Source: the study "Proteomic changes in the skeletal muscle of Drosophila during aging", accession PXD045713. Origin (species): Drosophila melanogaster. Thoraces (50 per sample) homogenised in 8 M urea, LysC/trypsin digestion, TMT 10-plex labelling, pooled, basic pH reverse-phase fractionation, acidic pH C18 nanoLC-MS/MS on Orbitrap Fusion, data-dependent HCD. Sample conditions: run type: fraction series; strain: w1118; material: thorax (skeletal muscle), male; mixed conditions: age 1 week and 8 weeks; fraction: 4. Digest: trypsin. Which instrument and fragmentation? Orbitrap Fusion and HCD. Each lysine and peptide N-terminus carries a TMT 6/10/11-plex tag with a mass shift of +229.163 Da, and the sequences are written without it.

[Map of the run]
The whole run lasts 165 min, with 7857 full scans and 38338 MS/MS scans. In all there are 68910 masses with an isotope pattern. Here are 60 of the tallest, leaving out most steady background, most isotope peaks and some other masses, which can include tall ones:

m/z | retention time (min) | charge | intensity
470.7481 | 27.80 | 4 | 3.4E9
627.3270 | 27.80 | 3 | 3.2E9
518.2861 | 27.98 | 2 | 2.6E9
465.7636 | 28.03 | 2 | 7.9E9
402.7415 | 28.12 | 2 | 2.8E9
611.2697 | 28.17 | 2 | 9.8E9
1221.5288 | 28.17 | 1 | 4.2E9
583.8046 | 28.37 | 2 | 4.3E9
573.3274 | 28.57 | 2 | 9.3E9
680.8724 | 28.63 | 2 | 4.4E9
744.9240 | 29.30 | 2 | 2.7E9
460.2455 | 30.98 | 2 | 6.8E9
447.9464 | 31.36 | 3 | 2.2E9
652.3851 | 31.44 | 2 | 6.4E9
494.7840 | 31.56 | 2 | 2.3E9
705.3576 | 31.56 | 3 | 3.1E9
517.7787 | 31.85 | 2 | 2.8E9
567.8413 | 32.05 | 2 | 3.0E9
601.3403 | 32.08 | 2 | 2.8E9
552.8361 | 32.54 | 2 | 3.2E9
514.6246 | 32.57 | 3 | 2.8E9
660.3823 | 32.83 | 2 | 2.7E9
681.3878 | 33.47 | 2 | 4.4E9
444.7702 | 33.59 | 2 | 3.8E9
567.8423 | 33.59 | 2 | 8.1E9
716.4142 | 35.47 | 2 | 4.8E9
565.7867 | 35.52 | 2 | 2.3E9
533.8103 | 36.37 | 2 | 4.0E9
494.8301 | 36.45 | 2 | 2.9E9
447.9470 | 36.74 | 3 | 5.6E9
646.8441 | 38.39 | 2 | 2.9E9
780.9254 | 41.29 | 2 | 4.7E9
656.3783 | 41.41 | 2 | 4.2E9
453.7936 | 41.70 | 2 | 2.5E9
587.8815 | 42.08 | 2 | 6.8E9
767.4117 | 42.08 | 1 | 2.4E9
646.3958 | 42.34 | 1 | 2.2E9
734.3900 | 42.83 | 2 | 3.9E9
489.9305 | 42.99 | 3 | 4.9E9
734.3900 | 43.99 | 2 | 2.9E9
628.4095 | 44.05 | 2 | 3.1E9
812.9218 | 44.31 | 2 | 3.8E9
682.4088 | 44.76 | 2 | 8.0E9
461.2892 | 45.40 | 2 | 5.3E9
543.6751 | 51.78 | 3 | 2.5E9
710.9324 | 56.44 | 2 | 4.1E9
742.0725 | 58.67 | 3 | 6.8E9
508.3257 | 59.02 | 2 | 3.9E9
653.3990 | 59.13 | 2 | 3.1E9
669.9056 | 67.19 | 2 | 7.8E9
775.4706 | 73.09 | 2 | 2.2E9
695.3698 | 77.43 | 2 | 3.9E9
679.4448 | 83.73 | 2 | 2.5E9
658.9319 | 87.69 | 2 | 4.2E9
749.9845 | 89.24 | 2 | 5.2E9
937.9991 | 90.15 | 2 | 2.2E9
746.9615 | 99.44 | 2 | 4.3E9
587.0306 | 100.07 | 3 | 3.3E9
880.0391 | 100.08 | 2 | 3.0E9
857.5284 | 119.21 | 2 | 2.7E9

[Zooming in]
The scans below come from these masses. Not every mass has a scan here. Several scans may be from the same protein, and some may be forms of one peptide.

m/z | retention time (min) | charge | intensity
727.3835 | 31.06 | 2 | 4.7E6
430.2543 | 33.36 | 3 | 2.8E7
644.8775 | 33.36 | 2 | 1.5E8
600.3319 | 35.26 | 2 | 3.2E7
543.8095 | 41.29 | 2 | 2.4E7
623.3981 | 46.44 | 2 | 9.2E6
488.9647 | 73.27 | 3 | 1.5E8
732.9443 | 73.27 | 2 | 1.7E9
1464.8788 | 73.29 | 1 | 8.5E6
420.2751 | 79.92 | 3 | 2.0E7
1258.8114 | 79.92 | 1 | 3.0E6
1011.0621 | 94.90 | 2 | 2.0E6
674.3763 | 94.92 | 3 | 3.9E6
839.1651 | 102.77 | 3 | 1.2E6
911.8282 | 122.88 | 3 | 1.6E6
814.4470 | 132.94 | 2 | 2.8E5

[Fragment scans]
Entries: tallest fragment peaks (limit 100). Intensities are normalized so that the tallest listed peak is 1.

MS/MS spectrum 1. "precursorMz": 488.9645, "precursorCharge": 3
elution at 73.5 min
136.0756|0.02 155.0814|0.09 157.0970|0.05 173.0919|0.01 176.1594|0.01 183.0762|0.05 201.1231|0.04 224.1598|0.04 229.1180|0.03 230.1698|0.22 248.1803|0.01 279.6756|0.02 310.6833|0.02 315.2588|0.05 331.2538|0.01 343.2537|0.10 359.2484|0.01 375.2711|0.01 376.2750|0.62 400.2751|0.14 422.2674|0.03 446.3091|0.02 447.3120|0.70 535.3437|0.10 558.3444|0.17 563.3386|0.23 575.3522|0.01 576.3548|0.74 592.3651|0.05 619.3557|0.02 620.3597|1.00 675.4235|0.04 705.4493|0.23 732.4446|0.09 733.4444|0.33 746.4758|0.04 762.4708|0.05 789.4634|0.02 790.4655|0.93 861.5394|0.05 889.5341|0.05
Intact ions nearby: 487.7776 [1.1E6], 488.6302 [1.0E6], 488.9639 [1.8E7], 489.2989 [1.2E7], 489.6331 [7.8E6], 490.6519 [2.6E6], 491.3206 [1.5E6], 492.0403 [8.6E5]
Matched peaks: 376.2750 is y1 +K, 447.3120 is y2 +A, 224.1598 is y2^2, 576.3548 is y3 +E, 675.4235 is y4 +V, 732.4446 is y5 +G, 343.2537 is b1 +L, 400.2751 is b2 +G, 563.3386 is b3 +Y, 620.3597 is b4 +G, 733.4444 is b5 +L, 790.4655 is b6 +G, 889.5341 is b7 +V, 359.2484 is y1-NH3, 558.3444 is y3-H2O, 279.6756 is y3-H2O^2, 315.2588 is a1, 535.3437 is a3, 592.3651 is a4, 705.4493 is a5, 762.4708 is a6, 861.5394 is a7, 157.0970 is int. GV, 201.1231 is int. VE-CO, 229.1180 is int. VE, 136.0756 is immonium Y, 230.1698 is intact tag
Top candidate: LGYGLGVEAK 99%
Source protein: RE31024p (CG3192-RB, C7LAB3)

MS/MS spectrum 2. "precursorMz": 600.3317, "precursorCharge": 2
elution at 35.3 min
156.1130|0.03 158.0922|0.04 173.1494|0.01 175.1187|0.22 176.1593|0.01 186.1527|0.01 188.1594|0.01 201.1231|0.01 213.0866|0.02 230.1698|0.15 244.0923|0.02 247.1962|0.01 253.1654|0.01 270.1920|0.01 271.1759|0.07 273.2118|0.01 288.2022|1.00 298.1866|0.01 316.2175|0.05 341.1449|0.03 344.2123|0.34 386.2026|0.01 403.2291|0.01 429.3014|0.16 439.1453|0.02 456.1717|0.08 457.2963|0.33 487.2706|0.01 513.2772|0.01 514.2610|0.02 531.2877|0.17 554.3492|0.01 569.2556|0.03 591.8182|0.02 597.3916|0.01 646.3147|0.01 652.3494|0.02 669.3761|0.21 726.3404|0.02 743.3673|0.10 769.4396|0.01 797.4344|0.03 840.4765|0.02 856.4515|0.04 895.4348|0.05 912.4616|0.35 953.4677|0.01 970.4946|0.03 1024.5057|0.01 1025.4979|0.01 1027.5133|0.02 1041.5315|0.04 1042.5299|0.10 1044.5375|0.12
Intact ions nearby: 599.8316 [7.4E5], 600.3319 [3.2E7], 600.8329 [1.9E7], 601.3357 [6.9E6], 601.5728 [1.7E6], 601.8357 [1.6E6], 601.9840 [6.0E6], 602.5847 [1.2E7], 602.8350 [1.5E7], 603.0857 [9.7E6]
Matched peaks: 175.1187 is y1 +R, 288.2022 is y2 +I, 403.2291 is y3 +D, 531.2877 is y4 +Q, 646.3147 is y5 +D, 743.3673 is y6 +P, 856.4515 is y7 +L, 344.2123 is b1 +N, 457.2963 is b2 +L, 554.3492 is b3 +P, 669.3761 is b4 +D, 797.4344 is b5 +Q, 912.4616 is b6 +D, 158.0922 is y1-NH3, 270.1920 is y2-H2O, 271.1759 is y2-NH3, 386.2026 is y3-NH3, 513.2772 is y4-H2O, 514.2610 is y4-NH3, 726.3404 is y6-NH3, 652.3494 is b4-NH3, 895.4348 is b6-NH3, 316.2175 is a1, 429.3014 is a2, 769.4396 is a5, 591.8182 is prec-NH3^2, 213.0866 is int. PD, 244.0923 is int. DQ, 341.1449 is int. PDQ, 456.1717 is int. PDQD, 569.2556 is int. PDQDI, 230.1698 is intact tag
Top candidate: NLPDQDIR 99%
Source protein: Calcium-dependent secretion activator (Cadps, Q9NHE5)

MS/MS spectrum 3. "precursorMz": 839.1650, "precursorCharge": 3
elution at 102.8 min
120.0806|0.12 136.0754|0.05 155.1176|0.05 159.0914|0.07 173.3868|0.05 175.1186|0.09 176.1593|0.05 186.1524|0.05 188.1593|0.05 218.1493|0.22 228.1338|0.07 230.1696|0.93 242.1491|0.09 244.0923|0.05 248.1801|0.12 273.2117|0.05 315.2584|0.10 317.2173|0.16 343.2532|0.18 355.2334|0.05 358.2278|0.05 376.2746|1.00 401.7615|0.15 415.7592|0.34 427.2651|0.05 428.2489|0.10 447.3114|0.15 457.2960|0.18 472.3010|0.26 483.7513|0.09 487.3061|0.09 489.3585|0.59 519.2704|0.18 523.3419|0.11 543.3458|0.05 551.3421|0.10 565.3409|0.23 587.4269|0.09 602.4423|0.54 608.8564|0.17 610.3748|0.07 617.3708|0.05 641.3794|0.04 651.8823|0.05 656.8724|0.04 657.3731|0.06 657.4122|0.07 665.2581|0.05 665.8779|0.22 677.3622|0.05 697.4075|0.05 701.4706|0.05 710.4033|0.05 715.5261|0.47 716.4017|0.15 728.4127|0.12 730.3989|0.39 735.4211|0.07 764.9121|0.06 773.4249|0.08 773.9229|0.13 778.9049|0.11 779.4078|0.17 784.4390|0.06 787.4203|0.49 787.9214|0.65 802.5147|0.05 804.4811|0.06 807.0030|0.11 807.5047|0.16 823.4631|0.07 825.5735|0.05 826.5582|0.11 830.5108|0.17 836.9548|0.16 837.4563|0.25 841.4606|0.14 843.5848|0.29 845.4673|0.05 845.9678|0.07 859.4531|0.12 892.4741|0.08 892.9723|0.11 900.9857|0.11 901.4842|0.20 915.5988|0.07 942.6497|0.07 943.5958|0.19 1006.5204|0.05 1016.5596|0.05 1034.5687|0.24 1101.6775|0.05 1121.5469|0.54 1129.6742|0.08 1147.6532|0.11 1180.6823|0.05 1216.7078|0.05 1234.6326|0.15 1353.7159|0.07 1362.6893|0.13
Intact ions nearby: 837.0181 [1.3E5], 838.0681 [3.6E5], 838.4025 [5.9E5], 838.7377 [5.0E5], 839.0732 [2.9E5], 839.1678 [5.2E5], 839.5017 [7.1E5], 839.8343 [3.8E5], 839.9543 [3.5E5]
Matched peaks: 376.2746 is y1 +K, 489.3585 is y2 +I, 602.4423 is y3 +L, 715.5261 is y4 +L, 843.5848 is y5 +Q, 942.6497 is y6 +V, 587.4269 is b1 +K, 701.4706 is b2 +N, 830.5108 is b3 +E, 415.7592 is b3^2, 943.5958 is b4 +L, 472.3010 is b4^2, 1129.6742 is b5 +W, 565.3409 is b5^2, 1216.7078 is b6 +S, 608.8564 is b6^2, 665.8779 is b7^2 +N, 730.3989 is b8^2 +E, 787.4203 is b9^2 +N, 836.9548 is b10^2 +V, 900.9857 is b11^2 +Q, 826.5582 is y5-NH3, 656.8724 is b7-H2O^2, 778.9049 is b9-NH3^2, 892.4741 is b11-NH3^2, 802.5147 is a3, 915.5988 is a4, 1101.6775 is a5, 228.1338 is int. VQ, 242.1491 is int. QL, 244.0923 is int. NE, 355.2334 is int. QLL, 159.0914 is immonium W, 230.1696 is intact tag, 657.3731 is b7-H2O^2 isotope, 779.4078 is b9-NH3^2 isotope, 787.9214 is b9^2 isotope, 837.4563 is b10^2 isotope, 892.9723 is b11-NH3^2 isotope, 901.4842 is b11^2 isotope
Top candidate: KNELWSNENVQLLIK 99%
Source protein: LD23875p (Dmel\CG10565, Q9VP77)

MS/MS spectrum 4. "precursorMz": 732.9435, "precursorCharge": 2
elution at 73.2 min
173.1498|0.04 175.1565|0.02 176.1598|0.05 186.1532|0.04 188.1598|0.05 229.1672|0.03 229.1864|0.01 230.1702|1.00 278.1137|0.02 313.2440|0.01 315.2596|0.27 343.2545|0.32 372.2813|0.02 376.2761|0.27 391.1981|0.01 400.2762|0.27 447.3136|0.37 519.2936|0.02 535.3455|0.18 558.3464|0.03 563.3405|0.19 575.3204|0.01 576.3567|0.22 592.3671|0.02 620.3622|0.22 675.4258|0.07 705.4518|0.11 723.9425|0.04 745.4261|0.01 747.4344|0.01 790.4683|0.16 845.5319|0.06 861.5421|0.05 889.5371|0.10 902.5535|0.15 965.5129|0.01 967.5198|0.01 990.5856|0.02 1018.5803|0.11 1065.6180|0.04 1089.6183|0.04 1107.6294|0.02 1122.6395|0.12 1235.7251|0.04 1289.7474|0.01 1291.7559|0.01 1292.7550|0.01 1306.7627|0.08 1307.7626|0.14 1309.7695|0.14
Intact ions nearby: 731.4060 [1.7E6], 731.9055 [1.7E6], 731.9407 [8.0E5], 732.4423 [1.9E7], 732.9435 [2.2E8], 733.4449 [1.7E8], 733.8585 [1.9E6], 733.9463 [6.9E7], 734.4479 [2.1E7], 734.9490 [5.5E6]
Same neutral mass as scan 1, at another charge and at about the same time. Recurring here: that scan's b3, b4, b6, b7, y1, y2, y3 and y4.
Matched peaks: 376.2761 is y1 +K, 447.3136 is y2 +A, 576.3567 is y3 +E, 675.4258 is y4 +V, 845.5319 is y6 +LG, 902.5535 is y7 +G, 1065.6180 is y8 +Y, 1122.6395 is y9 +G, 343.2545 is b1 +L, 400.2762 is b2 +G, 563.3405 is b3 +Y, 620.3622 is b4 +G, 790.4683 is b6 +LG, 889.5371 is b7 +V, 1018.5803 is b8 +E, 1089.6183 is b9 +A, 558.3464 is y3-H2O, 315.2596 is a1, 372.2813 is a2, 535.3455 is a3, 592.3671 is a4, 861.5421 is a7, 990.5856 is a8, 723.9425 is prec-H2O^2, 278.1137 is int. GYG, 391.1981 is int. GYGL, 230.1702 is intact tag
Top candidate: LGYGLGVEAK 99%
Source protein: RE31024p (CG3192-RB, C7LAB3)

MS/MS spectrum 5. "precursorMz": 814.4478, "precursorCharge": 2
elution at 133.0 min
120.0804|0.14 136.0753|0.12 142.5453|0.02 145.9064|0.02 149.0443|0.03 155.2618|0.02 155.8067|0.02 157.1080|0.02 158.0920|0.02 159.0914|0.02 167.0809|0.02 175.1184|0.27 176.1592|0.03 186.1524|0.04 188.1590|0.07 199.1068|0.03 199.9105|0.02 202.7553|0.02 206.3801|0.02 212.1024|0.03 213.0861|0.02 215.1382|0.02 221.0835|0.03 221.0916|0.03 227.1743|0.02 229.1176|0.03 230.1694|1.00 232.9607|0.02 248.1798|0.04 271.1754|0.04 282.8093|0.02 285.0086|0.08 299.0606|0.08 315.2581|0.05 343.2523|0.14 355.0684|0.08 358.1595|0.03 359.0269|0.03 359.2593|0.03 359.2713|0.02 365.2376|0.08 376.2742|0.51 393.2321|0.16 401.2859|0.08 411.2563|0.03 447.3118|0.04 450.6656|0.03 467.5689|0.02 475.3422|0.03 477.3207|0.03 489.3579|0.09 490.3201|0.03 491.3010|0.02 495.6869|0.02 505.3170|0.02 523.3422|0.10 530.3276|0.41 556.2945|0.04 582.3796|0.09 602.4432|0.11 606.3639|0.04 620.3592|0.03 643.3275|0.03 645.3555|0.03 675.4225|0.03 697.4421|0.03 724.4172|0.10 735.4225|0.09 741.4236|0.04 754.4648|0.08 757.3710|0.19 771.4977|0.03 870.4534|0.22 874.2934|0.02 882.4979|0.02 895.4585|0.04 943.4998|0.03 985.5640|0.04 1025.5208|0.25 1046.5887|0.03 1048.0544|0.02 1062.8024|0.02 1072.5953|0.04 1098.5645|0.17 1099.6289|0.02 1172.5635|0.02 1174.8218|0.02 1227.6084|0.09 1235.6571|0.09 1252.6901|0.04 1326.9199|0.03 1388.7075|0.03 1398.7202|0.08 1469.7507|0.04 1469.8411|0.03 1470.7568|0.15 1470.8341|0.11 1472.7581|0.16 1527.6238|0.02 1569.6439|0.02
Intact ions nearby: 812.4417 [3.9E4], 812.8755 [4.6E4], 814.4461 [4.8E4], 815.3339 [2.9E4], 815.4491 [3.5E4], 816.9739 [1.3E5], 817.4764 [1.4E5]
Matched peaks: 175.1184 is y1 +R, 401.2859 is y3 +LL, 530.3276 is y4 +E, 645.3555 is y5 +D, 985.5640 is y8 +NLI, 1072.5953 is y9 +S, 1235.6571 is y10 +Y, 393.2321 is b1 +Y, 556.2945 is b2 +Y, 643.3275 is b3 +S, 757.3710 is b4 +N, 870.4534 is b5 +L, 1098.5645 is b7 +ID, 1227.6084 is b8 +E, 157.1080 is y1-H2O, 158.0920 is y1-NH3, 271.1754 is y2-NH3, 365.2376 is a1, 358.1595 is int. IDE, 136.0753 is immonium Y, 230.1694 is intact tag
Top candidate: YYSNLIDELLR 99%
Source protein: Cytosolic beta-glucosidase (Dmel\CG9701, Q9VV98)

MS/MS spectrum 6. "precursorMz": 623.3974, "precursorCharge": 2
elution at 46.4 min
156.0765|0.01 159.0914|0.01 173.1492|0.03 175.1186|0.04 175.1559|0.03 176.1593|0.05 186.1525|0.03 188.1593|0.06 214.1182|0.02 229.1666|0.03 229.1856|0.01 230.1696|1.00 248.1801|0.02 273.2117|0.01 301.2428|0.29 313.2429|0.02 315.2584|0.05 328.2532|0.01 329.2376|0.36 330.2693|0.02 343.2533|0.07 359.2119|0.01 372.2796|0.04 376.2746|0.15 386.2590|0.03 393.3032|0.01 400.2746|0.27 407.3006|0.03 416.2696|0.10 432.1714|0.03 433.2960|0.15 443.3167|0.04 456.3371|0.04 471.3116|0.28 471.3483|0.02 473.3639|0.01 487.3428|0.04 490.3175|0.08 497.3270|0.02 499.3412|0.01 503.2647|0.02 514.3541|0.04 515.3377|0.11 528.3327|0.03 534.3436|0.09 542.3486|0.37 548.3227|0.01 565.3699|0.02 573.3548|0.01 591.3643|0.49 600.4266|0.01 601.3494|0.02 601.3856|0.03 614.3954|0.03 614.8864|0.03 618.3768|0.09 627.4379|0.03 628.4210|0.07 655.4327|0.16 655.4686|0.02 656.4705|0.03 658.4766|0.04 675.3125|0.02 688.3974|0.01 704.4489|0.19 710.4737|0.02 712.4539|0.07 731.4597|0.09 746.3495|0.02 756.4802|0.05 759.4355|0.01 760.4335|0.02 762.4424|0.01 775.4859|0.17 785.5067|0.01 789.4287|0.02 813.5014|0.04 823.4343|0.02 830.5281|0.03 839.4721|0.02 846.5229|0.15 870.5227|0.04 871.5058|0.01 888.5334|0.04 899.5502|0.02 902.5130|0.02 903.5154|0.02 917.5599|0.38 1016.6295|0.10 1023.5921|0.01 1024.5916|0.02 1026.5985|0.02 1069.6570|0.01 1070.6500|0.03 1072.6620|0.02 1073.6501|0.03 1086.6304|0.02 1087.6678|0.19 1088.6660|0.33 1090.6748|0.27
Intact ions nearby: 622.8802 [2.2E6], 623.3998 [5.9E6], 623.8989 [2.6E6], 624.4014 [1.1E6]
Matched peaks: 376.2746 is y1 +K, 433.2960 is y2 +G, 731.4597 is y5 +QVA, 830.5281 is y6 +V, 917.5599 is y7 +S, 329.2376 is b1 +V, 416.2696 is b2 +S, 515.3377 is b3 +V, 813.5014 is b6 +QVA, 870.5227 is b7 +G, 899.5502 is y7-H2O, 497.3270 is b3-H2O, 301.2428 is a1, 487.3428 is a3, 785.5067 is a6, 614.3954 is prec-H2O^2, 614.8864 is prec-NH3^2, 230.1696 is intact tag
Top candidate: VSVQVAGK 90%
Source protein: GH20109p (Dmel\CG8560, Q961J8)

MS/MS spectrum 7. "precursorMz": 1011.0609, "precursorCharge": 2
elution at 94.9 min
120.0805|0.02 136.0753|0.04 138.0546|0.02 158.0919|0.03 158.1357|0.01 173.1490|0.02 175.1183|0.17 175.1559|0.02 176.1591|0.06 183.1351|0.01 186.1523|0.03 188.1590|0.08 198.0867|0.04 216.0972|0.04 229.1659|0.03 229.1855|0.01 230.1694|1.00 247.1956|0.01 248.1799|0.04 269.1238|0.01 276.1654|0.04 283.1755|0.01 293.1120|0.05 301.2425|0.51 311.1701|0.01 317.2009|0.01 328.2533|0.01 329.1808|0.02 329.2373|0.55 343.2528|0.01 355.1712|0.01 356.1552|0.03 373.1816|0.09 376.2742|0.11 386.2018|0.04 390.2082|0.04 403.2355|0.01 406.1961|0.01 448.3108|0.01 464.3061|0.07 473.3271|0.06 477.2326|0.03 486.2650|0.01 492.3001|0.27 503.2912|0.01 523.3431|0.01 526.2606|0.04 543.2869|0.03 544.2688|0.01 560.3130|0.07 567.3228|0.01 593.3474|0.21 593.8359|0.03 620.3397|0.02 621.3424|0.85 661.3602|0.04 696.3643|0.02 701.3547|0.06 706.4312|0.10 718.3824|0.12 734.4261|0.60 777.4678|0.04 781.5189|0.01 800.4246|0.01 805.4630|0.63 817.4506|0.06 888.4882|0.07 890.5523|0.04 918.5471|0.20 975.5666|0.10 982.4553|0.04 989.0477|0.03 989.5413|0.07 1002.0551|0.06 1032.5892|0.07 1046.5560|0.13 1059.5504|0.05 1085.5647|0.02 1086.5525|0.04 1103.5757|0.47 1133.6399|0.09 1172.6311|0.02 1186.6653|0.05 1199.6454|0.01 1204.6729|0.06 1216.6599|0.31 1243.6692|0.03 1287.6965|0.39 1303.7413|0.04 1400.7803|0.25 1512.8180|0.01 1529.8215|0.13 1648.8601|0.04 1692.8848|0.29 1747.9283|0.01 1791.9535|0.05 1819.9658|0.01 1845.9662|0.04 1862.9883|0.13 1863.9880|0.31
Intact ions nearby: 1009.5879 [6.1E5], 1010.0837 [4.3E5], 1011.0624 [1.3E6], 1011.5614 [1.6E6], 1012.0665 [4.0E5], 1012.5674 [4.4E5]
Matched peaks: 175.1183 is y1 +R, 276.1654 is y2 +T, 390.2082 is y3 +N, 503.2912 is y4 +L, 560.3130 is y5 +G, 661.3602 is y6 +T, 718.3824 is y7 +G, 817.4506 is y8 +V, 888.4882 is y9 +A, 989.5413 is y10 +T, 1046.5560 is y11 +G, 1103.5757 is y12 +G, 1216.6599 is y13 +L, 1287.6965 is y14 +A, 1400.7803 is y15 +L, 1529.8215 is y16 +E, 1692.8848 is y17 +Y, 329.2373 is b1 +V, 492.3001 is b2 +Y, 621.3424 is b3 +E, 734.4261 is b4 +L, 805.4630 is b5 +A, 918.5471 is b6 +L, 975.5666 is b7 +G, 1032.5892 is b8 +G, 1133.6399 is b9 +T, 1204.6729 is b10 +A, 1303.7413 is b11 +V, 158.0919 is y1-NH3, 373.1816 is y3-NH3, 486.2650 is y4-NH3, 543.2869 is y5-NH3, 701.3547 is y7-NH3, 800.4246 is y8-NH3, 1085.5647 is y12-H2O, 1086.5525 is y12-NH3, 1186.6653 is b10-H2O, 301.2425 is a1, 464.3061 is a2, 593.3474 is a3, 706.4312 is a4, 777.4678 is a5, 890.5523 is a6, 1002.0551 is prec-H2O^2, 198.0867 is int. NT-H2O, 216.0972 is int. NT, 293.1120 is int. YE, 311.1701 is int. LNT-H2O, 329.1808 is int. LNT, 386.2018 is int. TGLN, 406.1961 is int. YEL, 477.2326 is int. YELA, 136.0753 is immonium Y, 230.1694 is intact tag
Top candidate: VYELALGGTAVGTGLNTR 99%
Source protein: fumarate hydratase (Fum1, Q8SXM1)

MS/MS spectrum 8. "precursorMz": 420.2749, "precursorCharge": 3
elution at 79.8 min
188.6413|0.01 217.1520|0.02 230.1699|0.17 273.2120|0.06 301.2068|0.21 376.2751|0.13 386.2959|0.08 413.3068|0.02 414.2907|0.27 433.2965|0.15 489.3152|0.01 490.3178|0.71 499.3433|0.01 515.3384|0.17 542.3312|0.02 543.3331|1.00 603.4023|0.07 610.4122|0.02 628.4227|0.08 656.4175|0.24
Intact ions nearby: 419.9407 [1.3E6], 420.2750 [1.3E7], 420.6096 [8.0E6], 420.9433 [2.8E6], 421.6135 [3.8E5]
Matched peaks: 376.2751 is y1 +K, 188.6413 is y1^2, 433.2965 is y2 +G, 217.1520 is y2^2, 490.3178 is y3 +G, 603.4023 is y4 +L, 301.2068 is b1 +A, 414.2907 is b2 +I, 543.3331 is b3 +E, 656.4175 is b4 +L, 273.2120 is a1, 386.2959 is a2, 515.3384 is a3, 628.4227 is a4, 230.1699 is intact tag
Top candidate: AIELLGGK 99%
Source protein: fumarate hydratase (Fum1, Q8SXM1)

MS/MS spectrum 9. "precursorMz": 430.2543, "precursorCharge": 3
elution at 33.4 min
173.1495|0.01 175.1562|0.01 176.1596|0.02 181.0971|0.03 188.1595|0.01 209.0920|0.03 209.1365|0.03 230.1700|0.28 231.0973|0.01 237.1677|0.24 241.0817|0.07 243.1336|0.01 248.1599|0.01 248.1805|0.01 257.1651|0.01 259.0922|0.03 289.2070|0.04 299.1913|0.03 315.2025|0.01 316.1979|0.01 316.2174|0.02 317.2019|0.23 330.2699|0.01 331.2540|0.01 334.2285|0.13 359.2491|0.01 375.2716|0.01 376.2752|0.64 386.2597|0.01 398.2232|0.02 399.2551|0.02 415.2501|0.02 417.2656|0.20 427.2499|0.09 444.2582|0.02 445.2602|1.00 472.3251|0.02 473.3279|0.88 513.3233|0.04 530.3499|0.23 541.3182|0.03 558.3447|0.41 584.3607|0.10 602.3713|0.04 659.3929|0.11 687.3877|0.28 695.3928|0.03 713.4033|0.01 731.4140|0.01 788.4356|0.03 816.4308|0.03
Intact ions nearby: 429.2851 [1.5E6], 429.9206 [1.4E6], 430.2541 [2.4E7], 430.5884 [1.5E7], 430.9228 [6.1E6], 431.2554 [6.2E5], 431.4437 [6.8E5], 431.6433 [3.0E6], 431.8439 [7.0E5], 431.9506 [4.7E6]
Matched peaks: 376.2752 is y1 +K, 473.3279 is y2 +P, 237.1677 is y2^2, 602.3713 is y3 +E, 731.4140 is y4 +E, 317.2019 is b1 +S, 445.2602 is b2 +Q, 558.3447 is b3 +L, 687.3877 is b4 +E, 816.4308 is b5 +E, 359.2491 is y1-NH3, 584.3607 is y3-H2O, 713.4033 is y4-H2O, 427.2499 is b2-H2O, 541.3182 is b3-NH3, 289.2070 is a1, 417.2656 is a2, 530.3499 is a3, 659.3929 is a4, 788.4356 is a5, 231.0973 is int. EE-CO, 241.0817 is int. EE-H2O, 243.1336 is int. LE, 259.0922 is int. EE, 230.1700 is intact tag
Top candidate: SQLEEPK 99%
Source protein: Uncharacterized protein, isoform G (Dmel\CG9813, A0A0B4KFY8)

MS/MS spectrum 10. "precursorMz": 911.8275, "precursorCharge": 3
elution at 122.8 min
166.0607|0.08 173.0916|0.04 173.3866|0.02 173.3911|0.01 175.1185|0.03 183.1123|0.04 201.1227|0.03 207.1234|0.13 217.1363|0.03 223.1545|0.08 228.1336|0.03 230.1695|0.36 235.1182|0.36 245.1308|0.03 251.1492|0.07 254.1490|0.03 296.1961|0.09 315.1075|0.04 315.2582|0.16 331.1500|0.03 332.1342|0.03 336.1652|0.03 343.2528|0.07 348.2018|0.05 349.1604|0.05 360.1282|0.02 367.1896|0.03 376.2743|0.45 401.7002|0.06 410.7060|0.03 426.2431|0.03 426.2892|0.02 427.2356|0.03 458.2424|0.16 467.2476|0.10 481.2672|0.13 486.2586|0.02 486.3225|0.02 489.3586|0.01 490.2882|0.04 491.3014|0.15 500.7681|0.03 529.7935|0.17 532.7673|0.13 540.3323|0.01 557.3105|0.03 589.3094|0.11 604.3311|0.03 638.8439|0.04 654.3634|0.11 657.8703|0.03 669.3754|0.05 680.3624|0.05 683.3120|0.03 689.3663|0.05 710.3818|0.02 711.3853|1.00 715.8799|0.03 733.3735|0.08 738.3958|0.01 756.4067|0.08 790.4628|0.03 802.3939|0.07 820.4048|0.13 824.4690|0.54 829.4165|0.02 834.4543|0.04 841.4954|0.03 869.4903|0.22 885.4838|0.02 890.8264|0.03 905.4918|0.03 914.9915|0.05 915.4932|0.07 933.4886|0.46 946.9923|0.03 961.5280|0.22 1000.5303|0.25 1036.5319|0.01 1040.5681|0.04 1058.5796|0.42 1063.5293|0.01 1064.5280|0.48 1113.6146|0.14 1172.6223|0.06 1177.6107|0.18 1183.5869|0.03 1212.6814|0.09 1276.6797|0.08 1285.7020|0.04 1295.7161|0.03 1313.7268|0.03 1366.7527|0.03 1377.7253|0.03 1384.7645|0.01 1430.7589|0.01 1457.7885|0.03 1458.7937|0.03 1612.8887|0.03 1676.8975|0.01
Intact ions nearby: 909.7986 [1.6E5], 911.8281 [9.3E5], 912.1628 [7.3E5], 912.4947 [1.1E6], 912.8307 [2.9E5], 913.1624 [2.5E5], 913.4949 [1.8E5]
Matched peaks: 376.2743 is y1 +K, 491.3014 is y2 +D, 654.3634 is y3 +Y, 711.3853 is y4 +G, 824.4690 is y5 +I, 961.5280 is y6 +H, 481.2672 is y6^2, 1058.5796 is y7 +P, 529.7935 is y7^2, 1172.6223 is y8 +N, 1285.7020 is y9 +L, 1457.7885 is y11 +TA, 343.2528 is b1 +I, 490.2882 is b2 +M[Oxidation], 604.3311 is b3 +N, 733.3735 is b4 +E, 820.4048 is b5 +S, 933.4886 is b6 +L, 1064.5280 is b7 +M, 1177.6107 is b8 +L, 1276.6797 is b9 +V, 1377.7253 is b10 +T, 426.2892 is b2-CH4SO, 540.3323 is b3-CH4SO, 669.3754 is b4-CH4SO, 756.4067 is b5-CH4SO, 802.3939 is b5-H2O, 869.4903 is b6-CH4SO, 1000.5303 is b7-CH4SO, 1113.6146 is b8-CH4SO, 1212.6814 is b9-CH4SO, 1313.7268 is b10-CH4SO, 1384.7645 is b11-CH4SO, 1430.7589 is b11-H2O, 946.9923 is b15-NH3^2, 315.2582 is a1, 905.4918 is a6, 1036.5319 is a7, 173.0916 is int. TA, 183.1123 is int. SL-H2O, 201.1227 is int. SL, 207.1234 is int. PH-CO, 217.1363 is int. LM-CO, 223.1545 is int. HI-CO, 228.1336 is int. LN, 235.1182 is int. PH, 245.1308 is int. LM, 251.1492 is int. HI, 348.2018 is int. PHI, 349.1604 is int. NPH, 683.3120 is int. PHIGYD, 230.1695 is intact tag, 1458.7937 is y11 isotope
Top candidate: IM[Oxidation]NESLMLVTALNPHIGYDK 99%
Source protein: fumarate hydratase (Fum1, Q8SXM1)

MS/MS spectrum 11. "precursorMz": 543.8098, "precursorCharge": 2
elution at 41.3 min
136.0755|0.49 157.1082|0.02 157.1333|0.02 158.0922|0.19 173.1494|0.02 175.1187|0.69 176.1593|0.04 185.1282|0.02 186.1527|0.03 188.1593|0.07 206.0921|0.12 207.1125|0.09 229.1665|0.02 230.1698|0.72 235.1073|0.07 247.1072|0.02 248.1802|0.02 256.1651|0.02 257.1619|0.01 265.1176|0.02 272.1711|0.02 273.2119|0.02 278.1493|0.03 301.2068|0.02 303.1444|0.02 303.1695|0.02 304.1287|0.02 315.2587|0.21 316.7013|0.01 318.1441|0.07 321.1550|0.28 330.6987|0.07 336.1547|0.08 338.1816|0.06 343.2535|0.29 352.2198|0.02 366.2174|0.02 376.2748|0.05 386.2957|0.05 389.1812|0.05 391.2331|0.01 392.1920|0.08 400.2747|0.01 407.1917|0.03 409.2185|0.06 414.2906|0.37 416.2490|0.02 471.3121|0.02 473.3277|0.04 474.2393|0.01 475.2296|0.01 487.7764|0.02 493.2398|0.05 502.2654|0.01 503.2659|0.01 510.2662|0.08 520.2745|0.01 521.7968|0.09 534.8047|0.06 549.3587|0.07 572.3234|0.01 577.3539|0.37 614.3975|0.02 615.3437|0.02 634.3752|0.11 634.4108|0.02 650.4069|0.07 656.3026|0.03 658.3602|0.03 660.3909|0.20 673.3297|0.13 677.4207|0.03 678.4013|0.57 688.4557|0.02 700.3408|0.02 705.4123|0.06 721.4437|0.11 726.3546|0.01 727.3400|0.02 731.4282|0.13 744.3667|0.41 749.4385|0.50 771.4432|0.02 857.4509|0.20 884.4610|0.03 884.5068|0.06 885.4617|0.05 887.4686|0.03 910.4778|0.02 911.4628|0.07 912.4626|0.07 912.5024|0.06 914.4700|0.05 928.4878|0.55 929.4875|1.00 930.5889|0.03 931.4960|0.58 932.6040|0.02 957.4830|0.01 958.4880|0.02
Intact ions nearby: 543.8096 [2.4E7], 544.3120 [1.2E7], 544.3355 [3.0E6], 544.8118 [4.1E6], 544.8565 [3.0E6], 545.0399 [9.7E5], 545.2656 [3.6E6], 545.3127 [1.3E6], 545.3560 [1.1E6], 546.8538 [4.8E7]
Matched peaks: 175.1187 is y1 +R, 338.1816 is y2 +Y, 409.2185 is y3 +A, 510.2662 is y4 +T, 673.3297 is y5 +Y, 744.3667 is y6 +A, 343.2535 is b1 +L, 414.2906 is b2 +A, 577.3539 is b3 +Y, 678.4013 is b4 +T, 749.4385 is b5 +A, 912.5024 is b6 +Y, 157.1082 is y1-H2O, 158.0922 is y1-NH3, 321.1550 is y2-NH3, 392.1920 is y3-NH3, 493.2398 is y4-NH3, 656.3026 is y5-NH3, 726.3546 is y6-H2O, 727.3400 is y6-NH3, 660.3909 is b4-H2O, 731.4282 is b5-H2O, 315.2587 is a1, 386.2957 is a2, 549.3587 is a3, 650.4069 is a4, 721.4437 is a5, 884.5068 is a6, 534.8047 is prec-H2O^2, 207.1125 is int. AY-CO, 235.1073 is int. AY, 247.1072 is int. YT-H2O, 265.1176 is int. YT, 318.1441 is int. AYT-H2O, 336.1547 is int. AYT, 407.1917 is int. AYTA, 136.0755 is immonium Y, 230.1698 is intact tag
Top candidate: LAYTAYR 99%
Source protein: Neprilysin-like 21 (Nepl21, Q9Y136)

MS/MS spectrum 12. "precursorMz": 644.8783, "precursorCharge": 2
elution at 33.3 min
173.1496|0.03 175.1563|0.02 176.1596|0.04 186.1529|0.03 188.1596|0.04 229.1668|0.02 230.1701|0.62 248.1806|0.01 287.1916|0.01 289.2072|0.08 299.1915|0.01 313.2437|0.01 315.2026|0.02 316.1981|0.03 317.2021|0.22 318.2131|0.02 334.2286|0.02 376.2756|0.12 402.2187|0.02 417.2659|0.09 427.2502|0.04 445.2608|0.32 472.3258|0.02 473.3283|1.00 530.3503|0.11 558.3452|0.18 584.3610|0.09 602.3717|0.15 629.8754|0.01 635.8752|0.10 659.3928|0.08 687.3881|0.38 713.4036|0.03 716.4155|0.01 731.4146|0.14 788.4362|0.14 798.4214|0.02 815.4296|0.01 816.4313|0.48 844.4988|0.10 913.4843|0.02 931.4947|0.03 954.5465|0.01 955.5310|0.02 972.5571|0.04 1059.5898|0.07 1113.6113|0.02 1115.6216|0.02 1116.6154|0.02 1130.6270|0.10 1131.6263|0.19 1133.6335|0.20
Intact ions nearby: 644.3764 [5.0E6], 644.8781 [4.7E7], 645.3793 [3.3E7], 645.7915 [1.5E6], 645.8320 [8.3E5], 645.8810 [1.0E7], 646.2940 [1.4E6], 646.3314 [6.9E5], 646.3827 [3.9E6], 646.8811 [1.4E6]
Same neutral mass as scan 9, in a different charge state and at about the same time. The peaks in common include scan 9's b2, b3, b4, b5, y1, y2, y3 and y4.
Matched peaks: 376.2756 is y1 +K, 473.3283 is y2 +P, 602.3717 is y3 +E, 731.4146 is y4 +E, 844.4988 is y5 +L, 972.5571 is y6 +Q, 317.2021 is b1 +S, 445.2608 is b2 +Q, 558.3452 is b3 +L, 687.3881 is b4 +E, 816.4313 is b5 +E, 913.4843 is b6 +P, 584.3610 is y3-H2O, 713.4036 is y4-H2O, 954.5465 is y6-H2O, 955.5310 is y6-NH3, 427.2502 is b2-H2O, 798.4214 is b5-H2O, 289.2072 is a1, 417.2659 is a2, 530.3503 is a3, 659.3928 is a4, 788.4362 is a5, 635.8752 is prec-H2O^2, 230.1701 is intact tag
Top candidate: SQLEEPK 99%
Source protein: Uncharacterized protein, isoform G (Dmel\CG9813, A0A0B4KFY8)

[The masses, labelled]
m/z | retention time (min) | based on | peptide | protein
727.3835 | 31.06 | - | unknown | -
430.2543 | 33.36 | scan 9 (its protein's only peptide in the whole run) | SQLEEPK | Uncharacterized protein, isoform G (A0A0B4KFY8) (rests on one peptide)
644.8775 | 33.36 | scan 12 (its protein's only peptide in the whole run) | SQLEEPK | Uncharacterized protein, isoform G (A0A0B4KFY8) (rests on one peptide)
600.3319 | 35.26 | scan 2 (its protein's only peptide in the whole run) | NLPDQDIR | Cadps (rests on one peptide)
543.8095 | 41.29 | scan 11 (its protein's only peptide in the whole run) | LAYTAYR | Nepl21 (rests on one peptide)
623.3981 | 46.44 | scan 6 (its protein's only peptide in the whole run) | VSVQVAGK | GH20109p (Q961J8) (rests on one peptide)
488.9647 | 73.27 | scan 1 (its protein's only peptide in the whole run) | LGYGLGVEAK | RE31024p (C7LAB3) (rests on one peptide)
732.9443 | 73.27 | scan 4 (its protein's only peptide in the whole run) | LGYGLGVEAK | RE31024p (C7LAB3) (rests on one peptide)
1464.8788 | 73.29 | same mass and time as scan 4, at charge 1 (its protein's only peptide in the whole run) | LGYGLGVEAK | RE31024p (C7LAB3) (rests on one peptide)
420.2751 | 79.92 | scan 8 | AIELLGGK | Fum1
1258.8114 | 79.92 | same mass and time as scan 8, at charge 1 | AIELLGGK | Fum1
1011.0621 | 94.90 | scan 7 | VYELALGGTAVGTGLNTR | Fum1
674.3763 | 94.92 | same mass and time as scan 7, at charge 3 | VYELALGGTAVGTGLNTR | Fum1
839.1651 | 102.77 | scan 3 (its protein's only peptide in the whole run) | KNELWSNENVQLLIK | LD23875p (Q9VP77) (rests on one peptide)
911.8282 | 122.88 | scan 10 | IM[Oxidation]NESLMLVTALNPHIGYDK | Fum1
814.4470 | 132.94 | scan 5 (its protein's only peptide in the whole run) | YYSNLIDELLR | Cytosolic beta-glucosidase (Q9VV98) (rests on one peptide)

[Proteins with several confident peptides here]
- Scans 7, 8 and 10: 3 peptides of fumarate hydratase (Fum1, Q8SXM1). These scans cover residues 146-153, 254-271 and 433-452 of its 495 residues.